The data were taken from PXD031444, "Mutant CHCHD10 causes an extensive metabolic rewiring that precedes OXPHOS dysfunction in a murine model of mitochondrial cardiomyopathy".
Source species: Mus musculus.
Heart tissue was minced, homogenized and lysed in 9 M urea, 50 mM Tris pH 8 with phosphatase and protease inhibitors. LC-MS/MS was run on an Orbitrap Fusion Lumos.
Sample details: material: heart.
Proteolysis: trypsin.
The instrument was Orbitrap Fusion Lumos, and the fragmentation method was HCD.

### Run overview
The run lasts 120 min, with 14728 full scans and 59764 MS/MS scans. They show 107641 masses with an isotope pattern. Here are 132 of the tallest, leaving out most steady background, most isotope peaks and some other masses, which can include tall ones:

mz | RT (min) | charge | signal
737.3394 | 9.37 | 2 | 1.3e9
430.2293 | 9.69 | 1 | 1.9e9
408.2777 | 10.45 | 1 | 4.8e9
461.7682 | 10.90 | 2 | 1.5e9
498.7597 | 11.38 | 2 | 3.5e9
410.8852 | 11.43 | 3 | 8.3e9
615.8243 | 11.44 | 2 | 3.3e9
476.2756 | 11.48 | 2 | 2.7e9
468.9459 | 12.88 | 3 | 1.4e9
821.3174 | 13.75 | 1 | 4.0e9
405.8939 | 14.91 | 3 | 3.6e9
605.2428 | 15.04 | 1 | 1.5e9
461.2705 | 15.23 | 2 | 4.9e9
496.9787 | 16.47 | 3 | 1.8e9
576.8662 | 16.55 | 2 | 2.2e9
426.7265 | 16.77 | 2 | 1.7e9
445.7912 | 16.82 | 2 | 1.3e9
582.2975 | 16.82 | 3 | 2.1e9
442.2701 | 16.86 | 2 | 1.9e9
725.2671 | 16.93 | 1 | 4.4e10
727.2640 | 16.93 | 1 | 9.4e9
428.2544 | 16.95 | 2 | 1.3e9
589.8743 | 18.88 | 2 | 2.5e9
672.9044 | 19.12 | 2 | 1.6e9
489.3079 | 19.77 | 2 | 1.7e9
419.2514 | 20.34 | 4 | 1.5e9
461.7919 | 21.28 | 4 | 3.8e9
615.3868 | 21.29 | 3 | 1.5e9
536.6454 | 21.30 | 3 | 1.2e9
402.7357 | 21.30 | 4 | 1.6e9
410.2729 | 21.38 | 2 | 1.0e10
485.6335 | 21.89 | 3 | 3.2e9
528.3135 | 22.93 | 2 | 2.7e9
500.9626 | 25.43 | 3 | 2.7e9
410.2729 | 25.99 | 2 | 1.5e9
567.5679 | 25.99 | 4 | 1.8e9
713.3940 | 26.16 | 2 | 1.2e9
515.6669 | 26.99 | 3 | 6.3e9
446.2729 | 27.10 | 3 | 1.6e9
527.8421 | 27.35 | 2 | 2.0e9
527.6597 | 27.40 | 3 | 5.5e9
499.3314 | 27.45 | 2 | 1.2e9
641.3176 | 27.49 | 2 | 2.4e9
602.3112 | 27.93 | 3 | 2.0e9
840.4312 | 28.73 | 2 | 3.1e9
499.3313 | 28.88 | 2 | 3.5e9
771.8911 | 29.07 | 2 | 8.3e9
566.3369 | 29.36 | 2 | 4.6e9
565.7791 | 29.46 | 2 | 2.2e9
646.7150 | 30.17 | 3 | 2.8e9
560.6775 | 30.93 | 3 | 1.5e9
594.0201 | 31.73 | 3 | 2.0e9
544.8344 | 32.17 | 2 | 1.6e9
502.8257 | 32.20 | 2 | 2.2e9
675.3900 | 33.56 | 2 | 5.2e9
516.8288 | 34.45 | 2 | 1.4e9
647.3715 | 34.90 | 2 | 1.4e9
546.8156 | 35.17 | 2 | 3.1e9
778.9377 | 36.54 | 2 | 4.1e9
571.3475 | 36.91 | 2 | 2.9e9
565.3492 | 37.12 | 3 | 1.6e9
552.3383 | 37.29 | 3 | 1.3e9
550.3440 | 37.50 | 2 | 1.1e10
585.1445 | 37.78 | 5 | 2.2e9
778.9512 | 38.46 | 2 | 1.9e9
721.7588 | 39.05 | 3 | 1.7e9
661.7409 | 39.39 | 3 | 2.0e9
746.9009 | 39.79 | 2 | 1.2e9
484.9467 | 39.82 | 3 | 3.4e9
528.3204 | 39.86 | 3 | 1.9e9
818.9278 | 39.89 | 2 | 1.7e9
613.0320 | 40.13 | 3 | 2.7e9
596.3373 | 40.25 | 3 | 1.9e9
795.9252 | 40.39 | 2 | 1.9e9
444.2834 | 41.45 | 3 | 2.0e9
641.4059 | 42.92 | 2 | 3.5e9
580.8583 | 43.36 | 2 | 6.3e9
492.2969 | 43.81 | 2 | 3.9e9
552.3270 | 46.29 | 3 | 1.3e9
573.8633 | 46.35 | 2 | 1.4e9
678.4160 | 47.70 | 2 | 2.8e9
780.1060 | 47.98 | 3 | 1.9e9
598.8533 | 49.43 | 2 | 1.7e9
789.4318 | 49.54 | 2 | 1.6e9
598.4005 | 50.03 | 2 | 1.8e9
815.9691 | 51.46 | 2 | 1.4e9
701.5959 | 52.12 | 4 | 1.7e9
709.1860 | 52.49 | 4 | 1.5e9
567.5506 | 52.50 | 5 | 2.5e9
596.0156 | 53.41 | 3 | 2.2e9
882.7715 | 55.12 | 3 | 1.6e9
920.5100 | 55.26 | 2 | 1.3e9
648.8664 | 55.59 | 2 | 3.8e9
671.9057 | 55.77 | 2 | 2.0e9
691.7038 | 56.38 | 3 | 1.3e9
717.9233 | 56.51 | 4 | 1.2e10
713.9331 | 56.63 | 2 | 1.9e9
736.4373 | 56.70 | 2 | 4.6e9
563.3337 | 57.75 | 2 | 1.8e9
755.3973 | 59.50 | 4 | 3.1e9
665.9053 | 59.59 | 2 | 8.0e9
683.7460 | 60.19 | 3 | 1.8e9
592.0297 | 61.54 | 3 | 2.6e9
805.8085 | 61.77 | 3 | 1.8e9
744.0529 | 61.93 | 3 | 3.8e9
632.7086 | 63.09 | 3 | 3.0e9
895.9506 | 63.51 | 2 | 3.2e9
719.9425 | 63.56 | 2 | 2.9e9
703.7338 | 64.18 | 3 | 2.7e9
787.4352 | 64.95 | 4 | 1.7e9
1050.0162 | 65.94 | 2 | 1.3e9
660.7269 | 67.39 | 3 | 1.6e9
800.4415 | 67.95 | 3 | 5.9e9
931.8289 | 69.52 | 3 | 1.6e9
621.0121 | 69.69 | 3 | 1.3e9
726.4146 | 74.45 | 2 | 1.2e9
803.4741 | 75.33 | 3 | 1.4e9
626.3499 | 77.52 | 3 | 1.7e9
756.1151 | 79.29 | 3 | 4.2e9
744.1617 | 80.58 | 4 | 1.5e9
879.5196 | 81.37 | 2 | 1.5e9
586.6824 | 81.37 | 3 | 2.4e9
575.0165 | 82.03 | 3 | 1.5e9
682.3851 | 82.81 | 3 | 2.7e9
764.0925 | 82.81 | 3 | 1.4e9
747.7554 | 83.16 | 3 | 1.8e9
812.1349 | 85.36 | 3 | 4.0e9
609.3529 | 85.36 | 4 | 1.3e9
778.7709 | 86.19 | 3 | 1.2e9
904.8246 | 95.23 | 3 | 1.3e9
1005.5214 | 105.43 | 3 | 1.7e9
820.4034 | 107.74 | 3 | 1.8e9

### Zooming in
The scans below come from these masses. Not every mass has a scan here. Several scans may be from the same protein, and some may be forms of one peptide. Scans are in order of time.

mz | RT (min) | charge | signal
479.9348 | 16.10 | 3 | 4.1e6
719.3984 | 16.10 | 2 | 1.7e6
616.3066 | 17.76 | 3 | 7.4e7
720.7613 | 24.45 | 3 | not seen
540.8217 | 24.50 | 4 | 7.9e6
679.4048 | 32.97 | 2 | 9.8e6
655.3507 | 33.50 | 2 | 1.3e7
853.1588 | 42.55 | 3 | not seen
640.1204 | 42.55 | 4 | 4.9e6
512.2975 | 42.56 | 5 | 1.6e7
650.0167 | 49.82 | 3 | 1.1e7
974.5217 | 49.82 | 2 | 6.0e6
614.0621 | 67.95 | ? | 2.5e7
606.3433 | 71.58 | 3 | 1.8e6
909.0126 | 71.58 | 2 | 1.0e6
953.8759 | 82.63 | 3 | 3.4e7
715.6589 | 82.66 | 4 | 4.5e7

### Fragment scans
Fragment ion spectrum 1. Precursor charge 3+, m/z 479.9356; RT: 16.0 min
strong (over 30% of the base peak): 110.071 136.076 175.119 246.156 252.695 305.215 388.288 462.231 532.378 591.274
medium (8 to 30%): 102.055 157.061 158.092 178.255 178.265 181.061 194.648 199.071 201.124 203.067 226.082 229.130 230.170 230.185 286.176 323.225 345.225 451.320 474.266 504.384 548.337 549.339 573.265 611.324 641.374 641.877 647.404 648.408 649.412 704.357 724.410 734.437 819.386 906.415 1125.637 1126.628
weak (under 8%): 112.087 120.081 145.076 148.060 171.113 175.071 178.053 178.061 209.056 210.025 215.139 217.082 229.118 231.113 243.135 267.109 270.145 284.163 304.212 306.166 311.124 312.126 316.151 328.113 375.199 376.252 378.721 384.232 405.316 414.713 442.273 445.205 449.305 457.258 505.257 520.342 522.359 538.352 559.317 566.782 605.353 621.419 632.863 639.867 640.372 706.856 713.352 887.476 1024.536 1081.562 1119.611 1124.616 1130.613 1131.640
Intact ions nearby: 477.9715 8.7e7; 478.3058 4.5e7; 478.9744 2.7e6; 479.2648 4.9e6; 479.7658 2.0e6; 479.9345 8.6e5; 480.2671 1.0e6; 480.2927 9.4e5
Fragment matches: 175.119 = y1 +R, 246.156 = y2 +A, 375.199 = y3 +E, 462.231 = y4 +S, 591.274 = y5 +E, 704.357 = y6 +L, 819.386 = y7 +D, 906.415 = y8 +S, 532.378 = b2 +K[TMTpro]V, 734.437 = b4 +SD, 158.092 = y1-NH3, 229.130 = y2-NH3, 445.205 = y4-NH3, 573.265 = y5-H2O, 405.316 = a1, 504.384 = a2, 316.151 = internal SDL, 102.055 = immonium E, 112.087 = immonium R-NH3, 305.215 = whole tag
Candidate peptides:
- K[TMTpro]VSDLESEAR - 95%
- [TMTpro]-KVSDLESEAR - 5%
The site of the modification is ambiguous.

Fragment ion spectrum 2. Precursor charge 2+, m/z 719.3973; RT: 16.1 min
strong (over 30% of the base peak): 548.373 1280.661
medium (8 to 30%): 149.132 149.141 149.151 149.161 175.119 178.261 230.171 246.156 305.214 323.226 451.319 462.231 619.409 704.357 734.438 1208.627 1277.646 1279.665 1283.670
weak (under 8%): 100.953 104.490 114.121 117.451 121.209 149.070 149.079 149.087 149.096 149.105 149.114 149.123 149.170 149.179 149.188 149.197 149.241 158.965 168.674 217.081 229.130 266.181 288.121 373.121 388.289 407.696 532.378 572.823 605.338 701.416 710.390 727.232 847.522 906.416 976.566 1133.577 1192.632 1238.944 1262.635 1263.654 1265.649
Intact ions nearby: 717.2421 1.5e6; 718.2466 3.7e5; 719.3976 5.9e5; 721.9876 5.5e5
The same neutral mass as scan 1, at another charge and at about the same time. Shared peaks include that scan's b2, b4, y1, y2, y4, y6 and y8.
Fragment matches: 175.119 = y1 +R, 246.156 = y2 +A, 462.231 = y4 +SE, 704.357 = y6 +LE, 906.416 = y8 +SD, 532.378 = b2 +K[TMTpro]V, 619.409 = b3 +S, 734.438 = b4 +D, 847.522 = b5 +L, 976.566 = b6 +E, 1192.632 = b8 +SE, 229.130 = y2-NH3, 710.390 = p-H2O^2, 288.121 = internal SEA, 305.214 = whole tag
Candidate peptides:
- K[TMTpro]VSDLESEAR - 80%
- [TMTpro]-KVSDLESEAR - 5%
The site of the modification is ambiguous.

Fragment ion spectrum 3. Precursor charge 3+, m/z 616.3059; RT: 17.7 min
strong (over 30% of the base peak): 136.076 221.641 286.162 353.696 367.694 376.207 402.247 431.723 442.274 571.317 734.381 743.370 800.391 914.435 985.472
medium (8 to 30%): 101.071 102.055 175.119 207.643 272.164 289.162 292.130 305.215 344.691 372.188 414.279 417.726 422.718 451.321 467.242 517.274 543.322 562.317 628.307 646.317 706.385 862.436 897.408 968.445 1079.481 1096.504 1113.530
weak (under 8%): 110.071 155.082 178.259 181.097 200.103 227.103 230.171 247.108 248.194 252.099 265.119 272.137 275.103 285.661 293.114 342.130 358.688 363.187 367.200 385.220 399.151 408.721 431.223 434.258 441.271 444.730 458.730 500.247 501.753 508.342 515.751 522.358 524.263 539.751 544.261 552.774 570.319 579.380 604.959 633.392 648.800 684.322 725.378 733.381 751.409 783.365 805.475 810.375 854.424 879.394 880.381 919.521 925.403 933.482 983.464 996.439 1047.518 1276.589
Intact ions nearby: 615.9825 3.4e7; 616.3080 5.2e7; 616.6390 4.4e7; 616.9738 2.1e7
Fragment matches: 175.119 = y1 +R, 289.162 = y2 +N, 402.247 = y3 +L, 517.274 = y4 +D, 646.317 = y5 +E, 743.370 = y6 +P, 372.188 = y6^2, 800.391 = y7 +G, 914.435 = y8 +N, 985.472 = y9 +A, 1113.530 = y10 +Q, 1276.589 = y11 +Y, 442.274 = b1 +[TMTpro]-H, 221.641 = b1^2, 571.317 = b2 +E, 286.162 = b2^2, 734.381 = b3 +Y, 367.694 = b3^2, 862.436 = b4 +Q, 431.723 = b4^2, 933.482 = b5 +A, 467.242 = b5^2, 1047.518 = b6 +N, 524.263 = b6^2, 552.774 = b7^2 +G, 272.137 = y2-NH3, 385.220 = y3-NH3, 500.247 = y4-NH3, 628.307 = y5-H2O, 363.187 = y6-H2O^2, 783.365 = y7-NH3, 897.408 = y8-NH3, 968.445 = y9-NH3, 1096.504 = y10-NH3, 358.688 = b3-H2O^2, 422.718 = b4-H2O^2, 458.730 = b5-NH3^2, 515.751 = b6-NH3^2, 544.261 = b7-NH3^2, 414.279 = a1, 543.322 = a2, 706.385 = a3, 155.082 = internal GP, 200.103 = internal QA, 227.103 = internal PE, 265.119 = internal EY-CO, 275.103 = internal EY-H2O, 292.130 = internal YQ, 293.114 = internal EY, 342.130 = internal PED, 399.151 = internal GPED, 101.071 = immonium Q, 102.055 = immonium E, 110.071 = immonium H, 136.076 = immonium Y, 305.215 = whole tag
Candidate peptides:
- [TMTpro]-HEYQANGPEDLNR - 99%

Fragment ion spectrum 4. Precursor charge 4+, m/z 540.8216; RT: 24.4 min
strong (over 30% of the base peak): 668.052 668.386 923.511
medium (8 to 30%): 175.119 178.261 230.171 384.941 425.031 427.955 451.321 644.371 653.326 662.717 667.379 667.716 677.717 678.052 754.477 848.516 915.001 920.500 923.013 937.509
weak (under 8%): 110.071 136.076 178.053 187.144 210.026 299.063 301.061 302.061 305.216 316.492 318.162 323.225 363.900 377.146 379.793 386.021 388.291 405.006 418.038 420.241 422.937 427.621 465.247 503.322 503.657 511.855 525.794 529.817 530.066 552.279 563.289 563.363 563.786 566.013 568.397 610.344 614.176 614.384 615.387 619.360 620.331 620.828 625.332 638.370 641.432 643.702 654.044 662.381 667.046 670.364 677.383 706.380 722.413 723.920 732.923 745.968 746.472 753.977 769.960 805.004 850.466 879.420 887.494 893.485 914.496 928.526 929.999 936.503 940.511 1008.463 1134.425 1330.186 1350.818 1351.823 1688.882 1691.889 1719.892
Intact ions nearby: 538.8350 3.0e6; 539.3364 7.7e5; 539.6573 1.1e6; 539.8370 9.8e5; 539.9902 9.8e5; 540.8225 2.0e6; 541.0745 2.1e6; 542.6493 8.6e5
Fragment matches: 175.119 = y1 +R, 384.941 = y4^3 +IK[TMTpro]K[TMTpro], 641.432 = y5^2 +E, 427.955 = y5^3, 754.477 = y7^2 +PE, 503.322 = y7^3, 805.004 = y8^2 +T, 848.516 = y9^2 +S, 566.013 = y9^3, 465.247 = b1 +[TMTpro]-C[Carbamidomethyl], 552.279 = b2 +S, 653.326 = b3 +T, 879.420 = b5 +PE, 1008.463 = b6 +E, 662.717 = b9^3 +IK[TMTpro]K[TMTpro], 511.855 = y3-NH3^2, 568.397 = y4-NH3^2, 745.968 = y7-NH3^2, 625.332 = a3, 305.216 = whole tag, 503.657 = y7^3 iso1, 746.472 = y7-NH3^2 iso1
Candidate peptides:
- [TMTpro]-C[Carbamidomethyl]STPEEIK[TMTpro]K[TMTpro]R - 95%

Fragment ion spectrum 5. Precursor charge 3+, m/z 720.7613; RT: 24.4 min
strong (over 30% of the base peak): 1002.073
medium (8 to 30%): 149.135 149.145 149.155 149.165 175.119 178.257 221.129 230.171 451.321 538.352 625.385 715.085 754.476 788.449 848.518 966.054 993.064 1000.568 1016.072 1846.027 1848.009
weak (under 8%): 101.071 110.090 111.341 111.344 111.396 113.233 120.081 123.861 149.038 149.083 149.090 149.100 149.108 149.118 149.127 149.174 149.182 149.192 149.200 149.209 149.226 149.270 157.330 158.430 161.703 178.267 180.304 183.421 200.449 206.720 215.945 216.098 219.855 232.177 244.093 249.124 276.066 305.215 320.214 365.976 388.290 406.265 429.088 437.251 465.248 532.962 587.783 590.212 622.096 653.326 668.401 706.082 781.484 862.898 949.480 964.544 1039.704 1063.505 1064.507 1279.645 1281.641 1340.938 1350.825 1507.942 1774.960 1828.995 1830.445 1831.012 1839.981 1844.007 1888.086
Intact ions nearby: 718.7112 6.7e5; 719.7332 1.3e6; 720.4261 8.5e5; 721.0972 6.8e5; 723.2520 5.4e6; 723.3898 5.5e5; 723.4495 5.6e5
The same neutral mass as scan 4, in a different charge state and at about the same time. Shared peaks include scan 4's b1, b3, y1, y7^2 and y9^2.
Fragment matches: 175.119 = y1 +R, 1507.942 = y7, 754.476 = y7^2, 848.518 = y9^2 +ST, 465.248 = b1 +[TMTpro]-C[Carbamidomethyl], 653.326 = b3 +ST, 437.251 = a1, 715.085 = p-NH3^3, 305.215 = whole tag
Candidate peptides:
- [TMTpro]-C[Carbamidomethyl]STPEEIK[TMTpro]K[TMTpro]R - 90%

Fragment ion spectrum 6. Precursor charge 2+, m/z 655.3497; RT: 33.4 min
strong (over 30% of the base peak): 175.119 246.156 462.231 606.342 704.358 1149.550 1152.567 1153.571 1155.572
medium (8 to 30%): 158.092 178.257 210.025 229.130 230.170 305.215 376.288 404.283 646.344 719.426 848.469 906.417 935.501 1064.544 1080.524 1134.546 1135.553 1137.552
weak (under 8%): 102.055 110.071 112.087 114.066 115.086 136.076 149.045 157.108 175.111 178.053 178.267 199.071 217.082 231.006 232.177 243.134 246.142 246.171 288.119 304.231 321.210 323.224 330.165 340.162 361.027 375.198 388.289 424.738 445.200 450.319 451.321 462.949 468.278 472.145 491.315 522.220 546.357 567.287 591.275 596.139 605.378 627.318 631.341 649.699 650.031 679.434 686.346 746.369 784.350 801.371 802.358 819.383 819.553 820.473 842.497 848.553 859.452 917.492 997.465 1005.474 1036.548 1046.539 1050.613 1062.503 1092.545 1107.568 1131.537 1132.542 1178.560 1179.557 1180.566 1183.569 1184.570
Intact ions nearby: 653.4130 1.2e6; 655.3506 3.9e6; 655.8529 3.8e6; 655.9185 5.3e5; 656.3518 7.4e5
Against scan 1, the neutral mass is about 128.10 Da lighter. Shared peaks include scan 1's y1, y2, y3, y4, y5, y6, y7 and y8. Moved by the same mass: that scan's b2 to 404.283 (b1 here), b4 to 606.342 (b3 here).
Fragment matches: 175.119 = y1 +R, 246.156 = y2 +A, 375.198 = y3 +E, 462.231 = y4 +S, 591.275 = y5 +E, 704.358 = y6 +L, 819.383 = y7 +D, 906.417 = y8 +S, 404.283 = b1 +[TMTpro]-V, 491.315 = b2 +S, 606.342 = b3 +D, 719.426 = b4 +L, 848.469 = b5 +E, 935.501 = b6 +S, 1064.544 = b7 +E, 157.108 = y1-H2O, 158.092 = y1-NH3, 229.130 = y2-NH3, 445.200 = y4-NH3, 686.346 = y6-H2O, 801.371 = y7-H2O, 802.358 = y7-NH3, 917.492 = b6-H2O, 1046.539 = b7-H2O, 376.288 = a1, 820.473 = a5, 1036.548 = a7, 646.344 = p-H2O^2, 199.071 = internal ES-H2O, 217.082 = internal ES, 243.134 = internal LE, 288.119 = internal SEA, 330.165 = internal LES, 102.055 = immonium E, 112.087 = immonium R-NH3, 305.215 = whole tag
Candidate peptides:
- [TMTpro]-VSDLESEAR - 99%

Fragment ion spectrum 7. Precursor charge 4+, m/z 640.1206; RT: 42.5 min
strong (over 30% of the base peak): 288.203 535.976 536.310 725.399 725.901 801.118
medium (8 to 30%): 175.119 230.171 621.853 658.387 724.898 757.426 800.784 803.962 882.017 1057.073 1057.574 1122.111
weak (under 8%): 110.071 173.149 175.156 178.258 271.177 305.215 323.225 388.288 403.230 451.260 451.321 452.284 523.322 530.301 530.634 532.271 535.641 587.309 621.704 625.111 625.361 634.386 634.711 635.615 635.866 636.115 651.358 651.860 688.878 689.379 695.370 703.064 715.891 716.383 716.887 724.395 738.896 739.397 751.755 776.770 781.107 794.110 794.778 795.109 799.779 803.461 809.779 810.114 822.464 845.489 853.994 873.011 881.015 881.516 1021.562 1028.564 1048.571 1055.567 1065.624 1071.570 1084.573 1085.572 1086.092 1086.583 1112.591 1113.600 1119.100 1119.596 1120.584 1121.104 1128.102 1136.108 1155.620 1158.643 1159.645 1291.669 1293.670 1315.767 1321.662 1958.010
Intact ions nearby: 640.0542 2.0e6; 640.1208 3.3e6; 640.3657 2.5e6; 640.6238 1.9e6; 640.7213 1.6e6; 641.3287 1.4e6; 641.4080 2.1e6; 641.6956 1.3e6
Fragment matches: 175.119 = y1 +R, 288.203 = y2 +L, 403.230 = y3 +D, 532.271 = y4 +E, 1065.624 = y6 +TK[TMTpro], 1315.767 = y8 +HL, 658.387 = y8^2, 621.704 = y10^3 +K[TMTpro]D, 452.284 = b1 +[TMTpro]-F, 523.322 = b2 +A, 695.370 = b4 +GD, 621.853 = b6^2 +K[TMTpro]D, 757.426 = b12^3, 271.177 = y2-NH3, 635.615 = p-H2O^4, 635.866 = p-NH3^4, 110.071 = immonium H, 305.215 = whole tag, 636.115 = p-NH3^4 iso1
Candidate peptides:
- [TMTpro]-FAGDK[TMTpro]DHLTK[TMTpro]EDLR - 99%

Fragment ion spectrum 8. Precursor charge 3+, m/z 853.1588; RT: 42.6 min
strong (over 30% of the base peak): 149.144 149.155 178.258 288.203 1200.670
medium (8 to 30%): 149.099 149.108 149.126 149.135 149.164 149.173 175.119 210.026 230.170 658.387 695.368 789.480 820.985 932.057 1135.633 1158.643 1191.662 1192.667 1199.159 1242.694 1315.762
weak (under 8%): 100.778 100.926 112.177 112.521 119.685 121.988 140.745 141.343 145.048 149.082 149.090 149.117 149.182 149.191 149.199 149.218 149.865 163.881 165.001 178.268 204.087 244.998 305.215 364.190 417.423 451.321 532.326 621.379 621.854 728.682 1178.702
Same neutral mass as scan 7, at another charge and at about the same time. Shared peaks include that scan's b4, b6^2, y1, y2, y8 and y8^2.
Fragment matches: 175.119 = y1 +R, 288.203 = y2 +L, 1178.702 = y7, 1315.762 = y8 +H, 658.387 = y8^2, 932.057 = y10^2 +K[TMTpro]D, 695.368 = b4, 1242.694 = b6 +K[TMTpro]D, 621.854 = b6^2, 1135.633 = b12^2, 305.215 = whole tag
Candidate peptides:
- [TMTpro]-FAGDK[TMTpro]DHLTK[TMTpro]EDLR - 90%

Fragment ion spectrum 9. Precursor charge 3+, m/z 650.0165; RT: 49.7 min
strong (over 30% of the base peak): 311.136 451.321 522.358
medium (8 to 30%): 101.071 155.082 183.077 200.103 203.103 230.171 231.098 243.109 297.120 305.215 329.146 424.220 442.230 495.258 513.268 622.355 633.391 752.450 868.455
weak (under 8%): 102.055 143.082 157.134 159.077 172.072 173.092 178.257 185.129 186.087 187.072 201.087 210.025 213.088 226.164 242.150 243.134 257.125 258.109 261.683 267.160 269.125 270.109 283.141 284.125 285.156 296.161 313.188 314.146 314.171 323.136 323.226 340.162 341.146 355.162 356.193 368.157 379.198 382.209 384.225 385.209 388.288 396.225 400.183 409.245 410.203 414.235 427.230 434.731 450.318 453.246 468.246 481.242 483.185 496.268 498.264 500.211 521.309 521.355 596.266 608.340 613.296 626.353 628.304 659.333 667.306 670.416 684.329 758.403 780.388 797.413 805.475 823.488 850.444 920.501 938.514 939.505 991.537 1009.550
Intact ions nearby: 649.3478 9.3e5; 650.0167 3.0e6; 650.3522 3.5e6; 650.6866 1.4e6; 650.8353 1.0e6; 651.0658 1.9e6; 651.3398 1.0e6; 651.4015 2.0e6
Fragment matches: 451.321 = y1 +K[TMTpro], 226.164 = y1^2, 522.358 = y2 +A, 261.683 = y2^2, 752.450 = y4 +TE, 823.488 = y5 +A, 938.514 = y6 +D, 1009.550 = y7 +A, 201.087 = b2 +EA, 329.146 = b3 +Q, 442.230 = b4 +L, 513.268 = b5 +A, 626.353 = b6 +L, 797.413 = b8 +GN, 868.455 = b9 +A, 633.391 = y3-H2O, 805.475 = y5-H2O, 920.501 = y6-H2O, 991.537 = y7-H2O, 496.268 = y7-H2O^2, 183.077 = b2-H2O, 311.136 = b3-H2O, 424.220 = b4-H2O, 495.258 = b5-H2O, 608.340 = b6-H2O, 780.388 = b8-NH3, 850.444 = b9-H2O, 102.055 = a1, 173.092 = a2, 414.235 = a4, 143.082 = internal AA, 157.134 = internal LA-CO, 159.077 = internal AD-CO, 172.072 = internal GN, 185.129 = internal LA, 186.087 = internal NA, 187.072 = internal AD, 200.103 = internal AQ, 203.103 = internal TE-CO, 213.088 = internal TE-H2O, 231.098 = internal TE, 242.150 = internal QL, 243.109 = internal GNA, 257.125 = internal NAA, 258.109 = internal AAD, 285.156 = internal LGN, 313.188 = internal AQL, 314.146 = internal GNAA, 356.193 = internal ALGN, 384.225 = internal AQLA, 101.071 = immonium Q, 305.215 = whole tag
Candidate peptides:
- EAQLALGNAAADATEAK[TMTpro] - 99%

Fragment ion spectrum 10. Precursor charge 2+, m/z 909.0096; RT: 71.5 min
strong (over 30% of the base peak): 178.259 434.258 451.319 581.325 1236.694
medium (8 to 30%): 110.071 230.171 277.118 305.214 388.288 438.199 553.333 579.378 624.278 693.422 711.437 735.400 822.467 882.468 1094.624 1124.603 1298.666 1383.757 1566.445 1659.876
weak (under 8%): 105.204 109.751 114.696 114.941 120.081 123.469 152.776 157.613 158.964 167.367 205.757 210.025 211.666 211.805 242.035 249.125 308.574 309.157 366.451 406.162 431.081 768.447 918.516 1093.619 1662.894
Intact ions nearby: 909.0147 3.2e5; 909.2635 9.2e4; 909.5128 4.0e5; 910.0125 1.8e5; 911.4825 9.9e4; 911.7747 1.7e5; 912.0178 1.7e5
Fragment matches: 451.319 = y1 +K[TMTpro], 579.378 = y2 +Q, 693.422 = y3 +N, 822.467 = y4 +E, 1236.694 = y8, 1383.757 = y9 +F, 434.258 = b1 +[TMTpro]-E, 581.325 = b2 +F, 735.400 = b4 +PG, 882.468 = b5 +F, 1124.603 = b7 +LE, 918.516 = y5-NH3, 553.333 = a2, 120.081 = immonium F, 305.214 = whole tag
Candidate peptides:
- [TMTpro]-EFPGFLENQK[TMTpro] - 99%

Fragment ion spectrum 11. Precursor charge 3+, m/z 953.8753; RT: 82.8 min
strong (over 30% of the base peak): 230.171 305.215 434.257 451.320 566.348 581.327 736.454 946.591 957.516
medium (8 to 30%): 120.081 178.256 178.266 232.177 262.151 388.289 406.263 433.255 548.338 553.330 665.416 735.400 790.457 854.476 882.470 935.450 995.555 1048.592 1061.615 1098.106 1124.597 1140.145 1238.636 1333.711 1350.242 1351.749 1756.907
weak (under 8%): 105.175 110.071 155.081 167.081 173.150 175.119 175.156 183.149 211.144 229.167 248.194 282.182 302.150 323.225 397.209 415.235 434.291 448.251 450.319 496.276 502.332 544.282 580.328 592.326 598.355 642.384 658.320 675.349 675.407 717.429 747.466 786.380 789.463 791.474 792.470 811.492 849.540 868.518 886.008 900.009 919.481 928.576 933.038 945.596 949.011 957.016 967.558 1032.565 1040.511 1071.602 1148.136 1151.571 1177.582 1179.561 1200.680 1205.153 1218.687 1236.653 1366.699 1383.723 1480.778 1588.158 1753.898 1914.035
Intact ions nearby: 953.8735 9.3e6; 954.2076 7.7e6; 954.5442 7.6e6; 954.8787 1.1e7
Relative to scan 10, this peptide measures about 1042.60 Da heavier. Recurring here: scan 10's b1, b2, b4, b5, b7 and y1.
Fragment matches: 451.320 = y1 +K[TMTpro], 566.348 = y2 +D, 665.416 = y3 +V, 736.454 = y4 +A, 849.540 = y5 +L, 946.591 = y6 +P, 1061.615 = y7 +D, 747.466 = y8^2 +K[TMTpro], 811.492 = y9^2 +Q, 868.518 = y10^2 +N, 933.038 = y11^2 +E, 1140.145 = y15^2, 434.257 = b1 +[TMTpro]-E, 581.327 = b2 +F, 735.400 = b4 +PG, 882.470 = b5 +F, 995.555 = b6 +L, 1124.597 = b7 +E, 1238.636 = b8 +N, 1366.699 = b9 +Q, 900.009 = b10^2 +K[TMTpro], 1914.035 = b11 +D, 957.516 = b11^2, 1098.106 = b14^2 +PLA, 1205.153 = b16^2 +VD, 434.291 = y1-NH3, 548.338 = y2-H2O, 928.576 = y6-H2O, 949.011 = b11-NH3^2, 406.263 = a1, 553.330 = a2, 854.476 = a5, 967.558 = a6, 155.081 = internal PG, 183.149 = internal PL-CO, 211.144 = internal PL, 282.182 = internal PLA, 302.150 = internal FPG, 397.209 = internal DPLA, 415.235 = internal PGFL, 496.276 = internal PLAVD, 544.282 = internal PGFLE, 658.320 = internal PGFLEN, 675.407 = internal NQK[TMTpro], 120.081 = immonium F, 305.215 = whole tag
Candidate peptides:
- [TMTpro]-EFPGFLENQK[TMTpro]DPLAVDK[TMTpro] - 99%

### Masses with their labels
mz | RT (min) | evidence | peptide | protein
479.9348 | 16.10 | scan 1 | K[TMTpro]VSDLESEAR (site uncertain) | Lamc1
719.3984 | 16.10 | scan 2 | K[TMTpro]VSDLESEAR (site uncertain) | Lamc1
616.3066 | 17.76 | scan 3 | [TMTpro]-HEYQANGPEDLNR | Dstn
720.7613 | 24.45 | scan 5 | [TMTpro]-C[Carbamidomethyl]STPEEIK[TMTpro]K[TMTpro]R | Dstn
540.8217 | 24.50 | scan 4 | [TMTpro]-C[Carbamidomethyl]STPEEIK[TMTpro]K[TMTpro]R | Dstn
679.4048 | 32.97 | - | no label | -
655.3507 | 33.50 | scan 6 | [TMTpro]-VSDLESEAR | Lamc1
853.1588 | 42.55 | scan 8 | [TMTpro]-FAGDK[TMTpro]DHLTK[TMTpro]EDLR | S100a10
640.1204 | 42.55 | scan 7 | [TMTpro]-FAGDK[TMTpro]DHLTK[TMTpro]EDLR | S100a10
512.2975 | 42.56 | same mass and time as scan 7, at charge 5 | [TMTpro]-FAGDK[TMTpro]DHLTK[TMTpro]EDLR | S100a10
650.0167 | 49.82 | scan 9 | EAQLALGNAAADATEAK[TMTpro] | Lamc1
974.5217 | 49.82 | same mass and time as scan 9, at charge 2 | EAQLALGNAAADATEAK[TMTpro] | Lamc1
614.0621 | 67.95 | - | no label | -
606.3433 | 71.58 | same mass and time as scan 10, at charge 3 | [TMTpro]-EFPGFLENQK[TMTpro] | S100a10
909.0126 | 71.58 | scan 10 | [TMTpro]-EFPGFLENQK[TMTpro] | S100a10
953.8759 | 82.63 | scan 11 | [TMTpro]-EFPGFLENQK[TMTpro]DPLAVDK[TMTpro] | S100a10
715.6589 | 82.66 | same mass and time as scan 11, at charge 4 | [TMTpro]-EFPGFLENQK[TMTpro]DPLAVDK[TMTpro] | S100a10

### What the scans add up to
- Scans 1, 2, 6 and 9: 3 peptides of Laminin subunit gamma-1 (Lamc1, P02468). These scans cover residues 1405-1421 and 1555-1564 of its 1607 residues.
- Scans 3, 4 and 5: 2 peptides of Destrin (Dstn, Q9R0P5). These scans cover residues 23-32 and 133-145 of its 165 residues.
- Scans 7, 8, 10 and 11: 3 peptides of Protein S100-A10 (S100a10, P08207). These scans cover residues 19-32 and 38-54 of its 97 residues.